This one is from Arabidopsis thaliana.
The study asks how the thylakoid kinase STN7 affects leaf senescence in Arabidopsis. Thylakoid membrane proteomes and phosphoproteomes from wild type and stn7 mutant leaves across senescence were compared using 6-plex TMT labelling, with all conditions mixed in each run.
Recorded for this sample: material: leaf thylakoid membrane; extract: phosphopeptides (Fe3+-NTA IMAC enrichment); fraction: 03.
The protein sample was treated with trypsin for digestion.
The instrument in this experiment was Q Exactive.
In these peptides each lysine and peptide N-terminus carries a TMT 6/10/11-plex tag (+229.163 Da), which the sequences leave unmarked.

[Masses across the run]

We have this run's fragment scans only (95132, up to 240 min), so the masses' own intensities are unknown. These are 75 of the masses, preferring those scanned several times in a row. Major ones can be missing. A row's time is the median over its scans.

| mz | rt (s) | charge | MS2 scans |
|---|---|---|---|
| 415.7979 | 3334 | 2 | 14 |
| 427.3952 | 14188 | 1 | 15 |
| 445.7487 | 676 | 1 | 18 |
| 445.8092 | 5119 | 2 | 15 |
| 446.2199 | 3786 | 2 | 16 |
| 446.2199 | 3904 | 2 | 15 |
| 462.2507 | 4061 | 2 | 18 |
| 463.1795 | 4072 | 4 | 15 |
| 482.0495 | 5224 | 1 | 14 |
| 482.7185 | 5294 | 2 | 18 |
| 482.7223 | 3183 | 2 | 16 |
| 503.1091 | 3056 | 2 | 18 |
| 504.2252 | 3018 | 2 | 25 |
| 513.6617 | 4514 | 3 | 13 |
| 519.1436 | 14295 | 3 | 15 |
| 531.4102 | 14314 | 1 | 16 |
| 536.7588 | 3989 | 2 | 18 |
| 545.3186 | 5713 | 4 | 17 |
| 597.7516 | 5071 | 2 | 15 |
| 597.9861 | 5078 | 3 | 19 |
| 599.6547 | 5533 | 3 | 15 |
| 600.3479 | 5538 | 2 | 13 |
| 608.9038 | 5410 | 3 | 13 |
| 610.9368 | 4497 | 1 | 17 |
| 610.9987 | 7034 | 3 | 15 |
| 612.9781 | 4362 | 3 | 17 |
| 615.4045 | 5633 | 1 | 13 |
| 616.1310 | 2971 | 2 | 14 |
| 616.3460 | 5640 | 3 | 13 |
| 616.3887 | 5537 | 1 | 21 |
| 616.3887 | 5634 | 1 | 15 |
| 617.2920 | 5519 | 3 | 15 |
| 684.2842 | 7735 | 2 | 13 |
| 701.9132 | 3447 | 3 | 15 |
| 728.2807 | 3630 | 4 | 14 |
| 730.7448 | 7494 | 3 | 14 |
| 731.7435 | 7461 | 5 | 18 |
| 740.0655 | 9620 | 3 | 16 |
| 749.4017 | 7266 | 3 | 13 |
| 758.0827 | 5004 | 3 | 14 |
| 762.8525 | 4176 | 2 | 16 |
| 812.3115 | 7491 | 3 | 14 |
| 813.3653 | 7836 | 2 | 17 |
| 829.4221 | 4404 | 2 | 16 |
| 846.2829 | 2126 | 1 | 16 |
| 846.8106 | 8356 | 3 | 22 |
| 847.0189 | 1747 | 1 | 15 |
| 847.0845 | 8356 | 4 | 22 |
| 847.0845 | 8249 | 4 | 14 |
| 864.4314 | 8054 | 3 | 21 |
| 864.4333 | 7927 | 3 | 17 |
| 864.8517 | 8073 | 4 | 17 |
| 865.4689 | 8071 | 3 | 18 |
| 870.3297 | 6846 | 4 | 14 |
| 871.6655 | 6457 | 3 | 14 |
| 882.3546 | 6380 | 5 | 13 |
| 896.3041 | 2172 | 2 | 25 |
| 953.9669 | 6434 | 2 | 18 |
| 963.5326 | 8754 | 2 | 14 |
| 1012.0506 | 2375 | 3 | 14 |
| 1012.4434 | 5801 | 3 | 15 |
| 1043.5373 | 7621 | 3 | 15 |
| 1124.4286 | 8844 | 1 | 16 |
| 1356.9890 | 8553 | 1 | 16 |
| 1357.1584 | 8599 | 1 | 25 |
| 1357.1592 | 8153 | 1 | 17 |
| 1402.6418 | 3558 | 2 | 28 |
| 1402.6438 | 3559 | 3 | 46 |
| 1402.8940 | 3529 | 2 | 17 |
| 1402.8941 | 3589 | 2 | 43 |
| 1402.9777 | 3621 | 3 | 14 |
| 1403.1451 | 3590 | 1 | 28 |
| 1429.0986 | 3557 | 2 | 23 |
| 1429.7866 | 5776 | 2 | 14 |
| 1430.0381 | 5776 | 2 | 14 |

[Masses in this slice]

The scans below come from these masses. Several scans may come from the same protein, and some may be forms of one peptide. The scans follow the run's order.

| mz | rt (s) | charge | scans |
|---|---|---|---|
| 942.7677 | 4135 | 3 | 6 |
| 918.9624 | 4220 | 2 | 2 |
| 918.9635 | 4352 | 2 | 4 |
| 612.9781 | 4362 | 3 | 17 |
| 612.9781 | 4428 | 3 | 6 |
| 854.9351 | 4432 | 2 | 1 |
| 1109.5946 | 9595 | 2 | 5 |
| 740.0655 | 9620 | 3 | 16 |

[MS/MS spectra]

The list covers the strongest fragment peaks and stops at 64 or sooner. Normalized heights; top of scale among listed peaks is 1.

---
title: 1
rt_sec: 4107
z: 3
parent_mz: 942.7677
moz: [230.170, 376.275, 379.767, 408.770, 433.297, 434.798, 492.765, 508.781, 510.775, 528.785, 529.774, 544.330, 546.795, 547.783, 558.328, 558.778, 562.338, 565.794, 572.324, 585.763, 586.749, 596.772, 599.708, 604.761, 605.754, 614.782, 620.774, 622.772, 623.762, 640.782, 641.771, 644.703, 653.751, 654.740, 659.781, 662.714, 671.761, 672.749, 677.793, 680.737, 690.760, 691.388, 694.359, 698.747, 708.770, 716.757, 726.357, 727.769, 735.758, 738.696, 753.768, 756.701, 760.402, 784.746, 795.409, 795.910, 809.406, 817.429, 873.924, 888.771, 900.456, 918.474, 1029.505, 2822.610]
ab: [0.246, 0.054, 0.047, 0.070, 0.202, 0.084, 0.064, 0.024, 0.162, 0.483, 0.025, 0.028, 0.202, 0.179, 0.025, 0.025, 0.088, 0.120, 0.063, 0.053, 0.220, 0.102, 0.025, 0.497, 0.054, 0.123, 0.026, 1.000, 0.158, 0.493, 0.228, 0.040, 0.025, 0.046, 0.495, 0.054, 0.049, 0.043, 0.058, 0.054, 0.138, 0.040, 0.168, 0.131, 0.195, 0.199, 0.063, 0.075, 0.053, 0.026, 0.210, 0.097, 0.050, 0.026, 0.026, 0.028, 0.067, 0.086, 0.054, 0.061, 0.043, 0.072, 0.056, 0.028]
What each peak is: 376.275 [y1], 433.297 [y2], 562.338 [y3], 691.388 [y4], 726.357 [b8^2+], 544.330 [y3-H2O], 760.402 [y5-H3PO4], 817.429 [y6-H3PO4], 918.474 [y7-H3PO4], 230.170 [cleaved tag]
Top hit: QKEM[+15.9949]SEEDTEETGS[+79.9663]EEGK 85%

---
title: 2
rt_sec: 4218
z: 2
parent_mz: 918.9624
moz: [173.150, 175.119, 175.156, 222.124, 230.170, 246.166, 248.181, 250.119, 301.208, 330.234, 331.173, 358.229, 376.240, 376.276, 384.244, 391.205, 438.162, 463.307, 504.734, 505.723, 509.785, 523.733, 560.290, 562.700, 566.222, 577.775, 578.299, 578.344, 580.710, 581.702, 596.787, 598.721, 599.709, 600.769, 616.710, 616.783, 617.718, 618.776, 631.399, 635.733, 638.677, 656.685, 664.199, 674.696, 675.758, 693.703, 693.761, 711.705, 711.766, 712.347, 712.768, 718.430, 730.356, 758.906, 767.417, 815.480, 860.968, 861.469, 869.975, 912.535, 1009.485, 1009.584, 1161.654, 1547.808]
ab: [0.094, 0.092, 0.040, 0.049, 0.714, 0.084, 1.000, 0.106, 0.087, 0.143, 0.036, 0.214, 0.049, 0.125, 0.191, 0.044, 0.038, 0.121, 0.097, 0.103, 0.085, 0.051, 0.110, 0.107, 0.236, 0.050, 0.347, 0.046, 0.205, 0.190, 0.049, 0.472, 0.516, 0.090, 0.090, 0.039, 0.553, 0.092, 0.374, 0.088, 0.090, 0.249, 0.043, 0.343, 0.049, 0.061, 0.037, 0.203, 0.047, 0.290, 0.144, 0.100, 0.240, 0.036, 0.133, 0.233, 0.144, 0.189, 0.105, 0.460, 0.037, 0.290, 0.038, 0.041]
What each peak is: 376.276 [y1], 463.307 [y2], 631.399 [y4], 718.430 [y5], 815.480 [y6], 912.535 [y7], 1009.584 [y8], 358.229 [b1], 560.290 [b3], 730.356 [b5-H3PO4], 330.234 [a1], 869.975 [precursor-H3PO4^2+], 230.170 [cleaved tag]
Top hit: QSDTS[+79.9663]PPPSPASK 75%; or QSDT[+79.9663]SPPPSPASK 25%
The fragments leave the site open.

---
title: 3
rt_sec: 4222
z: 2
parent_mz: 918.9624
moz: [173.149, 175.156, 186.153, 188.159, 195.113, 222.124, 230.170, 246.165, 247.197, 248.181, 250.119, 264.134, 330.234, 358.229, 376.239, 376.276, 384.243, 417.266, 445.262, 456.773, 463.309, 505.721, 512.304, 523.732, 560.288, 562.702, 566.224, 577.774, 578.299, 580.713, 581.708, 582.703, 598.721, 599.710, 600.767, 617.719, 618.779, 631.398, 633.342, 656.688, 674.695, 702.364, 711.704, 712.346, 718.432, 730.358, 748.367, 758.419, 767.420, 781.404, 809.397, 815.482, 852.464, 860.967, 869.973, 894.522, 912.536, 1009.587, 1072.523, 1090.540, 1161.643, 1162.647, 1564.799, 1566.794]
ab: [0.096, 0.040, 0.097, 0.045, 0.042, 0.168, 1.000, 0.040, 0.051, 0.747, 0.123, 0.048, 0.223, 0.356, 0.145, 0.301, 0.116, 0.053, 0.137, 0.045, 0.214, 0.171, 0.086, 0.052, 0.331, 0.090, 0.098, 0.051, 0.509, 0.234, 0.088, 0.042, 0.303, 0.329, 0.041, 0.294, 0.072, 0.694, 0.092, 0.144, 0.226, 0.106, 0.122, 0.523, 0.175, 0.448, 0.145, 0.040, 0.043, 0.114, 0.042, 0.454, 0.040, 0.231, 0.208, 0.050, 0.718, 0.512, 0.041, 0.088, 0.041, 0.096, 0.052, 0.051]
What each peak is: 376.276 [y1], 463.309 [y2], 631.398 [y4], 718.432 [y5], 815.482 [y6], 912.536 [y7], 456.773 [y7^2+], 1009.587 [y8], 358.229 [b1], 445.262 [b2], 560.288 [b3], 894.522 [y7-H2O], 730.358 [b5-H3PO4], 330.234 [a1], 417.266 [a2], 869.973 [precursor-H3PO4^2+], 230.170 [cleaved tag]
Top hit: QSDTS[+79.9663]PPPSPASK 70%; or QSDT[+79.9663]SPPPSPASK 25%
The fragments leave the site open.

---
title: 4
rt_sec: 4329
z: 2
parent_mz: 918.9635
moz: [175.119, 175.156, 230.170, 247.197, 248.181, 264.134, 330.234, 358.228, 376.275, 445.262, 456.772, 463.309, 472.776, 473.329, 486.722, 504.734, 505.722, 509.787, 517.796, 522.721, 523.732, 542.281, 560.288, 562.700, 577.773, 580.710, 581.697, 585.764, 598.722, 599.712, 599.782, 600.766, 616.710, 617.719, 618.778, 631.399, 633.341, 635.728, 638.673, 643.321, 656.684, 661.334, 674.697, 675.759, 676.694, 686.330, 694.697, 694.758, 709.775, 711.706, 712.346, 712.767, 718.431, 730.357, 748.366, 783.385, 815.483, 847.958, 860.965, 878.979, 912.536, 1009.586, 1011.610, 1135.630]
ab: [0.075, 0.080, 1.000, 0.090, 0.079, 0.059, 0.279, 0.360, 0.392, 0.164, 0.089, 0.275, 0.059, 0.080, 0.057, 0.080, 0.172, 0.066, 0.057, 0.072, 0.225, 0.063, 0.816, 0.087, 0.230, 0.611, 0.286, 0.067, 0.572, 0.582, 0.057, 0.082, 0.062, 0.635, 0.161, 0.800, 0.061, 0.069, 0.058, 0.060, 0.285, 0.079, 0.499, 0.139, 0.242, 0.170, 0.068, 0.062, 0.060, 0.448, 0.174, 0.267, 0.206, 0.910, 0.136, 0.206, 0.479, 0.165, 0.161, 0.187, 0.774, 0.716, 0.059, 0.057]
What each peak is: 376.275 [y1], 463.309 [y2], 631.399 [y4], 718.431 [y5], 815.483 [y6], 912.536 [y7], 456.772 [y7^2+], 1009.586 [y8], 358.228 [b1], 445.262 [b2], 560.288 [b3], 661.334 [b4], 542.281 [b3-H2O], 643.321 [b4-H2O], 730.357 [b5-H3PO4], 330.234 [a1], 633.341 [a4], 230.170 [cleaved tag]
Top hit: QSDTS[+79.9663]PPPSPASK 95%

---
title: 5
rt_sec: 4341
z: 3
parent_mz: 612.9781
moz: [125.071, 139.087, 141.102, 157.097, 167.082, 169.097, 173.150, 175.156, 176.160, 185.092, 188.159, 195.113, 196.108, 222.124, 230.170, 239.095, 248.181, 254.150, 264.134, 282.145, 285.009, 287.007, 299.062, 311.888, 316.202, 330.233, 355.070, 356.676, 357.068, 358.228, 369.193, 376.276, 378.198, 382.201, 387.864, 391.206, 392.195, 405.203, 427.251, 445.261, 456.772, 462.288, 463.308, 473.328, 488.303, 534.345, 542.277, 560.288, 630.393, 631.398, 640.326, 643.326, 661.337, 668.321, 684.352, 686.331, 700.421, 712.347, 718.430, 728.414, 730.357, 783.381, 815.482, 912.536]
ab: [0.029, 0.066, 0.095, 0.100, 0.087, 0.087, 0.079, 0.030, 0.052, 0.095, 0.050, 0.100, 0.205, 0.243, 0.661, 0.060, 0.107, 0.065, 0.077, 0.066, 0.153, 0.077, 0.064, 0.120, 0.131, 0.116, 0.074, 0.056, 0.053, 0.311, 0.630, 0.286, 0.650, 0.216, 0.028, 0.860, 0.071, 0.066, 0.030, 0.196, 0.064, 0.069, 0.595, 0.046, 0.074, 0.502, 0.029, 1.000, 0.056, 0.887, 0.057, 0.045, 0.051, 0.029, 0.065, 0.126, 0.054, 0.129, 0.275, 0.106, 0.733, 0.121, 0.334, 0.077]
The same neutral mass as scan 4, at another charge and at about the same time. The peaks in common include that scan's b4, y1, y2, y4, y5, y6, y7 and y7^2+.
What each peak is: 376.276 [y1], 463.308 [y2], 534.345 [y3], 631.398 [y4], 316.202 [y4^2+], 718.430 [y5], 815.482 [y6], 912.536 [y7], 456.772 [y7^2+], 358.228 [b1], 445.261 [b2], 560.288 [b3], 661.337 [b4], 700.421 [y5-H2O], 427.251 [b2-H2O], 542.277 [b3-H2O], 643.326 [b4-H2O], 730.357 [b5-H3PO4], 330.233 [a1], 141.102 [internal-PA-CO], 157.097 [internal-PS-CO], 167.082 [internal-PS-H2O], 169.097 [internal-PA], 185.092 [internal-PS], 195.113 [internal-PP], 264.134 [internal-PPS-H2O], 282.145 [internal-PPS], 230.170 [cleaved tag]
Top hit: QSDTS[+79.9663]PPPSPASK 98%

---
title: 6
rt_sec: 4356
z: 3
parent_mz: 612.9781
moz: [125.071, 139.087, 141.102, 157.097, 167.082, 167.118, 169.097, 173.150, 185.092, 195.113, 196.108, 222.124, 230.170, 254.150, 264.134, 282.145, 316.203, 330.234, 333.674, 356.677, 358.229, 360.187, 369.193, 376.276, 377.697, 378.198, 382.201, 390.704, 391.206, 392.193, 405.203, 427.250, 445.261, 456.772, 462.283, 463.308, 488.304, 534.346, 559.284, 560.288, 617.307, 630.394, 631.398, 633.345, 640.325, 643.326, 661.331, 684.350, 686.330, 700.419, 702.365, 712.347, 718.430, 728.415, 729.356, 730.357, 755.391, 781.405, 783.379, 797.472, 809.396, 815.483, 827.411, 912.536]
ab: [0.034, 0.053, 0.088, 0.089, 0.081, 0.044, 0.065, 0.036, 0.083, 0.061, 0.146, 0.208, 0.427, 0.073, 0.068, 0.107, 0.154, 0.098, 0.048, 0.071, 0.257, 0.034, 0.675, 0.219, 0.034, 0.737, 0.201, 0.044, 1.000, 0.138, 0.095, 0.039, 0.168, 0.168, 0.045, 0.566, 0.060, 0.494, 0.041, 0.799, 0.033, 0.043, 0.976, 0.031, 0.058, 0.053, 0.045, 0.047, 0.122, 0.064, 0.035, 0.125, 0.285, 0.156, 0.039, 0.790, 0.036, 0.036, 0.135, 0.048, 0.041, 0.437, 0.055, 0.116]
Same precursor as scan 5 and at about the same time. Shared peaks include that scan's y2, y3, y4, y4^2+, y5, y6, y7 and y7^2+.
What each peak is: 376.276 [y1], 463.308 [y2], 534.346 [y3], 631.398 [y4], 316.203 [y4^2+], 718.430 [y5], 815.483 [y6], 912.536 [y7], 456.772 [y7^2+], 358.229 [b1], 445.261 [b2], 560.288 [b3], 661.331 [b4], 700.419 [y5-H2O], 797.472 [y6-H2O], 427.250 [b2-H2O], 643.326 [b4-H2O], 730.357 [b5-H3PO4], 827.411 [b6-H3PO4], 330.234 [a1], 633.345 [a4], 141.102 [internal-PA-CO], 157.097 [internal-PS-CO], 167.082 [internal-PS-H2O], 167.118 [internal-PP-CO], 169.097 [internal-PA], 185.092 [internal-PS], 195.113 [internal-PP], 264.134 [internal-PPS-H2O], 282.145 [internal-PPS], 230.170 [cleaved tag]
Top hit: QSDTS[+79.9663]PPPSPASK 95%

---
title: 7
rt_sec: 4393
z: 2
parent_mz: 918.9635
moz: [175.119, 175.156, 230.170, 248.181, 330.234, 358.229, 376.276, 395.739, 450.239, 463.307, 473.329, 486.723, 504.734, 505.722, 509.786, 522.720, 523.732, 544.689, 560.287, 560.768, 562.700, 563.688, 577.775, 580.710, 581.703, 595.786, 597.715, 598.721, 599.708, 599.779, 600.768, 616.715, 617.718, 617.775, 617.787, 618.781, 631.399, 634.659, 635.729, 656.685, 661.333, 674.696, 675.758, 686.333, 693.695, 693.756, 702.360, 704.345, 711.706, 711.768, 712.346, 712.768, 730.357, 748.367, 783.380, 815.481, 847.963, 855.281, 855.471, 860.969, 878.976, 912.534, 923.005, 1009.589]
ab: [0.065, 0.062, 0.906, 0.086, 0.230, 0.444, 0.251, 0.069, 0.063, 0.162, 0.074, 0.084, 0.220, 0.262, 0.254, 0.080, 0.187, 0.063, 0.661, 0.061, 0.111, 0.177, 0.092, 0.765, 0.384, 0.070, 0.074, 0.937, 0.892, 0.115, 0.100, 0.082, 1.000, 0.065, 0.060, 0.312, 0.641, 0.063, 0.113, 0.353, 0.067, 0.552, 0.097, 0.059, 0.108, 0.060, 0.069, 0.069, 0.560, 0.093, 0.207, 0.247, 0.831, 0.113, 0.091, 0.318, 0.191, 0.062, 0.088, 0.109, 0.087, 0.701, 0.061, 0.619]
The same precursor as scan 4. Recurring here: that scan's b3, b4, y1, y2, y4, y6, y7 and y8.
What each peak is: 376.276 [y1], 463.307 [y2], 631.399 [y4], 815.481 [y6], 912.534 [y7], 1009.589 [y8], 358.229 [b1], 560.287 [b3], 661.333 [b4], 730.357 [b5-H3PO4], 330.234 [a1], 230.170 [cleaved tag]
Top hit: QSDTS[+79.9663]PPPSPASK 95%

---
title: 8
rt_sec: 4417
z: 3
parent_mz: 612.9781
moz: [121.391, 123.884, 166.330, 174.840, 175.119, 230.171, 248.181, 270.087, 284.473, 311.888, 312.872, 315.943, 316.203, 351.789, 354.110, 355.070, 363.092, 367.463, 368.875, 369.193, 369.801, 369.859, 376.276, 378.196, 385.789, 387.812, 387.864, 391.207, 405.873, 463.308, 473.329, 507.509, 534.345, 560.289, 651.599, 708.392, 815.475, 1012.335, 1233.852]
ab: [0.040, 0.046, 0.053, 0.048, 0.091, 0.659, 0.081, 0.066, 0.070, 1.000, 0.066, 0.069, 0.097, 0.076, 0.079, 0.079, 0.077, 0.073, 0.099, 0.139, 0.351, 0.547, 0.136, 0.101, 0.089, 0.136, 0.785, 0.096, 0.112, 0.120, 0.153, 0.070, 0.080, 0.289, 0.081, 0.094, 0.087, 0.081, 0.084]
The same precursor as scan 5. The peaks in common include that scan's b3, y1, y2, y3, y4^2+ and y6.
What each peak is: 376.276 [y1], 463.308 [y2], 534.345 [y3], 316.203 [y4^2+], 815.475 [y6], 560.289 [b3], 230.171 [cleaved tag]
Top hit: QSDTS[+79.9663]PPPSPASK 70%; or QSDT[+79.9663]SPPPSPASK 15%
The fragments leave the site open.

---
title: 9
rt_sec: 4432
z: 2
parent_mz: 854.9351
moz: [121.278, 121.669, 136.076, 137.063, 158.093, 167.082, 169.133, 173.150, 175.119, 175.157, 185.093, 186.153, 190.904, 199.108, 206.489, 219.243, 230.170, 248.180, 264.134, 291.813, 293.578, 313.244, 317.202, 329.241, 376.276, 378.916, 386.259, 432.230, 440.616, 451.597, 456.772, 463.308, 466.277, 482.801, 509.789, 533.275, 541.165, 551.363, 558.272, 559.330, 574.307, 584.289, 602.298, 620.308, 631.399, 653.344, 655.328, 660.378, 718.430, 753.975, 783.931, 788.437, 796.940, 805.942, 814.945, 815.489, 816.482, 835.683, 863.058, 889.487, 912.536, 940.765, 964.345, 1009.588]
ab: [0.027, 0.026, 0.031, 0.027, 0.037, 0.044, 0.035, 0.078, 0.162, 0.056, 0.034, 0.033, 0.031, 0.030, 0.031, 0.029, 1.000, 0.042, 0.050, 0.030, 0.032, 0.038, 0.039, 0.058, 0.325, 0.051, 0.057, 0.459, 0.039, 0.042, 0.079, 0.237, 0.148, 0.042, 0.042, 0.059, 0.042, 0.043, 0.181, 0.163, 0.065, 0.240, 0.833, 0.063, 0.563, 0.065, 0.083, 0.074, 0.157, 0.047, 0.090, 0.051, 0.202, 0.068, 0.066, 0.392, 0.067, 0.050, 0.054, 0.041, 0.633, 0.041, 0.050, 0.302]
Against scan 4, this peptide measures about 128.06 Da lighter. Recurring here: scan 4's y1, y2, y4, y5, y6, y7, y7^2+ and y8. Shifted by that mass: that scan's b2 to 317.202 (b1 here), b3 to 432.230 (b2 here), b4 to 533.275 (b3 here).
What each peak is: 376.276 [y1], 463.308 [y2], 631.399 [y4], 718.430 [y5], 815.489 [y6], 912.536 [y7], 456.772 [y7^2+], 1009.588 [y8], 317.202 [b1], 432.230 [b2], 533.275 [b3], 602.298 [b4-H3PO4], 805.942 [precursor-H3PO4^2+], 167.082 [internal-PS-H2O], 185.093 [internal-PS], 230.170 [cleaved tag]
Top hit: SDTS[+79.9663]PPPSPASK 99%

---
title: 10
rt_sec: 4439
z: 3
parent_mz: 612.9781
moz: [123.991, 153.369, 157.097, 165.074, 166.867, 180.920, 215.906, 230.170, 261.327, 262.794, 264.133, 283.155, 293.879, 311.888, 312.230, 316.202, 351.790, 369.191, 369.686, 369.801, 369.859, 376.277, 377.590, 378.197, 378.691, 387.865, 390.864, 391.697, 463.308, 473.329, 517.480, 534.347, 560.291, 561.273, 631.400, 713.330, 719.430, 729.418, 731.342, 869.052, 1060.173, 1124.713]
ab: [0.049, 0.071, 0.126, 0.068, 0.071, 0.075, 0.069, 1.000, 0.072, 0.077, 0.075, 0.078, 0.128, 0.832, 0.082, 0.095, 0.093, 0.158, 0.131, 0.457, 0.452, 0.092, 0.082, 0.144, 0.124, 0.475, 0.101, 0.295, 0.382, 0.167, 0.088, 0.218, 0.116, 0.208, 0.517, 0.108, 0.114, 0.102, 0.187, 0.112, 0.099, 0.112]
Same precursor as scan 5, but 2 min later. Shared peaks include that scan's b3, y1, y2, y3, y4 and y4^2+.
What each peak is: 376.277 [y1], 463.308 [y2], 534.347 [y3], 631.400 [y4], 316.202 [y4^2+], 560.291 [b3], 731.342 [y12-H2O^2+], 230.170 [cleaved tag]
Top hit: QSDTS[+79.9663]PPPSPASK 60%; or QSDT[+79.9663]SPPPSPASK 25%; or QSDTSPPPS[+79.9663]PASK 5%
The fragments leave the site open.

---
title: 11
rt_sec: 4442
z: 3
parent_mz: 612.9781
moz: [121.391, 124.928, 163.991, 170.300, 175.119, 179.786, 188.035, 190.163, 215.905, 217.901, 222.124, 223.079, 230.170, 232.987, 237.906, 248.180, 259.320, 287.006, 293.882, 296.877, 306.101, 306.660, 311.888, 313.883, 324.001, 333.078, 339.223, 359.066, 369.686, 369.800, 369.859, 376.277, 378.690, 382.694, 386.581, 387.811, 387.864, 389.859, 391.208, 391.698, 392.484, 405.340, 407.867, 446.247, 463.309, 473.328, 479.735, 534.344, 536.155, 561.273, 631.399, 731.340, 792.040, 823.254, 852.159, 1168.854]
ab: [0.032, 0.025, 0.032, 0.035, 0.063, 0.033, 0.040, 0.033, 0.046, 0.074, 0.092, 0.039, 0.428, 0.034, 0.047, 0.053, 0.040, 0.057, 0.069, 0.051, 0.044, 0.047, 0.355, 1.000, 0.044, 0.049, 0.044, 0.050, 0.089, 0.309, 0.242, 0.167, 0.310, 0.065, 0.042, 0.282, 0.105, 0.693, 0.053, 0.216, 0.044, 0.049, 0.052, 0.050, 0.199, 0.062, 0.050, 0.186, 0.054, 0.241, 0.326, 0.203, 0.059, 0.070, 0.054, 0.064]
Same precursor as scan 5, but 2 min later. Recurring here: scan 5's y1, y2, y3 and y4.
What each peak is: 376.277 [y1], 463.309 [y2], 534.344 [y3], 631.399 [y4], 731.340 [y12-H2O^2+], 230.170 [cleaved tag]
Top hit: QSDTS[+79.9663]PPPSPASK 65%; or QSDT[+79.9663]SPPPSPASK 15%; or QSDTSPPPS[+79.9663]PASK 5%; or QS[+79.9663]DTSPPPSPASK 5%
The fragments leave the site open.

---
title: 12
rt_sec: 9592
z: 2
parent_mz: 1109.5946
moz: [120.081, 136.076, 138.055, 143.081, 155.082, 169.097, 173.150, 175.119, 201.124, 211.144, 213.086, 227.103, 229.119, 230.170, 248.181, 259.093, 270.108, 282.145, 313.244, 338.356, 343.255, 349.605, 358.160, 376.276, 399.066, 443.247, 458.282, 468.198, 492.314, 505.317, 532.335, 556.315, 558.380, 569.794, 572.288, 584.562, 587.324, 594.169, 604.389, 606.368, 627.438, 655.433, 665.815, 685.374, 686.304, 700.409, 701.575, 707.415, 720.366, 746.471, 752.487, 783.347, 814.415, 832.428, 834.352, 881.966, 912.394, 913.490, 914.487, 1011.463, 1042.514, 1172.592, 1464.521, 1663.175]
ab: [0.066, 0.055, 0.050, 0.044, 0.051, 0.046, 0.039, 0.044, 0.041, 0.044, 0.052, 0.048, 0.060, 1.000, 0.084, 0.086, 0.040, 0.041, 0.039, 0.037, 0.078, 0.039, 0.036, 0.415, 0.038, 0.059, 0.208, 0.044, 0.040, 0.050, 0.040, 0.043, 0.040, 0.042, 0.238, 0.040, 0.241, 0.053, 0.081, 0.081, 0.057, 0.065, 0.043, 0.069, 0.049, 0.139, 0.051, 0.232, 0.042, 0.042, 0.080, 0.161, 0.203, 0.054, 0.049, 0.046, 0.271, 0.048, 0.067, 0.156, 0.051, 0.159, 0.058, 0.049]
What each peak is: 376.276 [y1], 604.389 [y3], 343.255 [b1], 458.282 [b2], 587.324 [b3], 700.409 [b4], 1172.592 [b8], 358.160 [internal-DEL], 230.170 [cleaved tag]
Top hit: IDELVEEDLVDDLDK 99%

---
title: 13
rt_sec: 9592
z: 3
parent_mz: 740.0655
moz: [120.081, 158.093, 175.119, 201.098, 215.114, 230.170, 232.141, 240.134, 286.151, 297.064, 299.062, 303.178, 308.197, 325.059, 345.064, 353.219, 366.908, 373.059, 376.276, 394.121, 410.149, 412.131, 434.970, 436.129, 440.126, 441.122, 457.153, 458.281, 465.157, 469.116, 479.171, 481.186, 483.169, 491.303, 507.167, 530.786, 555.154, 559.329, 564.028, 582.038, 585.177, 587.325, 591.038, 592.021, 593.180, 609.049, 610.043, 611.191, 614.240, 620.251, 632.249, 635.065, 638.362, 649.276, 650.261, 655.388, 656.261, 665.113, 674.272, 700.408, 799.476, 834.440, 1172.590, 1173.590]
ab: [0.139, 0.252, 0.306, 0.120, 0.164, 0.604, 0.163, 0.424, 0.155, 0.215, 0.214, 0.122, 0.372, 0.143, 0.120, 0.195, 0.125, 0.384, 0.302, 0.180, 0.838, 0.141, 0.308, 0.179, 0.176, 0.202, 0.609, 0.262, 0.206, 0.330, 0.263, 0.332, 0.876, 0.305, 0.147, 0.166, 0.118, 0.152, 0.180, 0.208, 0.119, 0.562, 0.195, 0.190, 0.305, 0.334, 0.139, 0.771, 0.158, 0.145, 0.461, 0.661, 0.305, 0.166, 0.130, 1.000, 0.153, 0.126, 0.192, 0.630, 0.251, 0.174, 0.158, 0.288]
Same neutral mass as scan 12, in a different charge state and at about the same time. The peaks in common include scan 12's b2, b3, b4, b8 and y1.
What each peak is: 376.276 [y1], 491.303 [y2], 834.440 [y5], 458.281 [b2], 587.325 [b3], 700.408 [b4], 799.476 [b5], 1172.590 [b8], 559.329 [a3], 230.170 [cleaved tag]
Top hit: IDELVEEDLVDDLDK 99%

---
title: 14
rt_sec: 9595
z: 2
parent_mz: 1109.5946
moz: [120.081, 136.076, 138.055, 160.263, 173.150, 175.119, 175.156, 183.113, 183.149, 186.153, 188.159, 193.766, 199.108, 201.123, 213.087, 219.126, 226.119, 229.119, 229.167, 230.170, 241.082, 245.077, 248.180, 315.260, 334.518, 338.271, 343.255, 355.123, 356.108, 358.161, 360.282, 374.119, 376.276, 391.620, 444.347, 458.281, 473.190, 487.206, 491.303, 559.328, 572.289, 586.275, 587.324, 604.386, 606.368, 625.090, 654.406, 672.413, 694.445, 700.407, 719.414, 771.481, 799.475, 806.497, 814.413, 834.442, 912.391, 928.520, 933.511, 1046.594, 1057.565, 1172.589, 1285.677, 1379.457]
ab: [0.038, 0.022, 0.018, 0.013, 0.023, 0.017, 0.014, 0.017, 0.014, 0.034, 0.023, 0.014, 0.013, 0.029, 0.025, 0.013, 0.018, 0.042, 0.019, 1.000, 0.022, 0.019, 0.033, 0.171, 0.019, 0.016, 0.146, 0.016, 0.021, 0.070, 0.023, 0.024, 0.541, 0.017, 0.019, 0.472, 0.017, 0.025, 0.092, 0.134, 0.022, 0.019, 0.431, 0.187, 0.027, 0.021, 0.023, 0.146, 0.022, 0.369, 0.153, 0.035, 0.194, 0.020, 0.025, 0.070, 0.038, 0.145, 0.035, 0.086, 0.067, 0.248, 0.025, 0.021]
Same precursor as scan 12 and at about the same time. The peaks in common include scan 12's b1, b2, b3, b4, b8, y1 and y3.
What each peak is: 376.276 [y1], 491.303 [y2], 604.386 [y3], 719.414 [y4], 834.442 [y5], 933.511 [y6], 1046.594 [y7], 343.255 [b1], 458.281 [b2], 587.324 [b3], 700.407 [b4], 799.475 [b5], 928.520 [b6], 1057.565 [b7], 1172.589 [b8], 1285.677 [b9], 315.260 [a1], 559.328 [a3], 672.413 [a4], 771.481 [a5], 201.123 [internal-VE-CO], 229.119 [internal-VE], 245.077 [internal-DE], 356.108 [internal-EED-H2O], 358.161 [internal-DEL], 374.119 [internal-EED], 473.190 [internal-VEED], 487.206 [internal-EEDL], 230.170 [cleaved tag]
Top hit: IDELVEEDLVDDLDK 99%

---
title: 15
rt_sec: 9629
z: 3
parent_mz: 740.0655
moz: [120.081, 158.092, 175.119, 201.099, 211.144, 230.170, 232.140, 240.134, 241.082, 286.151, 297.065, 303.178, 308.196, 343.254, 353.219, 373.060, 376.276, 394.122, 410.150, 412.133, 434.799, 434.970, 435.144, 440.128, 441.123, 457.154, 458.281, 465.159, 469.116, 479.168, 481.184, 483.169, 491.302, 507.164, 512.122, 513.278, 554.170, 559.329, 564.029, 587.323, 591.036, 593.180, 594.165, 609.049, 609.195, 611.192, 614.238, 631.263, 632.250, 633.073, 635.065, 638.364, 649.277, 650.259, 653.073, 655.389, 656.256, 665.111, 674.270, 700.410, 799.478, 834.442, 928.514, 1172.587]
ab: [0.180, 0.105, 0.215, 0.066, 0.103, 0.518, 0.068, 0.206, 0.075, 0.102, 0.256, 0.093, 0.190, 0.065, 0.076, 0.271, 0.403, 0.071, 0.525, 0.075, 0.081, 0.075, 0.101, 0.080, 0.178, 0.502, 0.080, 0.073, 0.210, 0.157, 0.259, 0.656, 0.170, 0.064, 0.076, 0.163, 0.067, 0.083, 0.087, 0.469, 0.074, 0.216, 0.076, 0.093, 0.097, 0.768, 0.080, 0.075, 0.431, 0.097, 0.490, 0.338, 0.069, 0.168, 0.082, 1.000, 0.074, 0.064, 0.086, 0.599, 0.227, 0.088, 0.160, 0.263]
The same precursor as scan 13. Shared peaks include scan 13's b2, b3, b4, b5, b8, y1, y2 and y5.
What each peak is: 376.276 [y1], 491.302 [y2], 834.442 [y5], 343.254 [b1], 458.281 [b2], 587.323 [b3], 700.410 [b4], 799.478 [b5], 928.514 [b6], 1172.587 [b8], 559.329 [a3], 230.170 [cleaved tag]
Top hit: IDELVEEDLVDDLDK 99%

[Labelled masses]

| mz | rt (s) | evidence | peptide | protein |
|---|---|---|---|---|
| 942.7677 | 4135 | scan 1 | QKEM[+15.9949]SEEDTEETGS[+79.9663]EEGK | REC1 |
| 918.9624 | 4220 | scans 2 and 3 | QSDTS[+79.9663]PPPSPASK (site uncertain) | REC1 |
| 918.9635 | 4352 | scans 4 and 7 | QSDTS[+79.9663]PPPSPASK | REC1 |
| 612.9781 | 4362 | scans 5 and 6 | QSDTS[+79.9663]PPPSPASK | REC1 |
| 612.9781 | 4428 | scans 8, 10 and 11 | QSDTS[+79.9663]PPPSPASK (site uncertain) | REC1 |
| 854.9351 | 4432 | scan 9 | SDTS[+79.9663]PPPSPASK | REC1 |
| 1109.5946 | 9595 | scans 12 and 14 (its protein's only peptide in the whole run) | IDELVEEDLVDDLDK | PATL3 (rests on one peptide) |
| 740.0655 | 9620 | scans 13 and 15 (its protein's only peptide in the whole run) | IDELVEEDLVDDLDK | PATL3 (rests on one peptide) |

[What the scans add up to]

- Scans 1, 2, 3, 4, 5, 6, 7, 8, 9, 10 and 11: 3 peptides of Protein REDUCED CHLOROPLAST COVERAGE 1 (REC1, F4HS99). These scans cover residues 145-157 and 1180-1197 of its 1797 residues.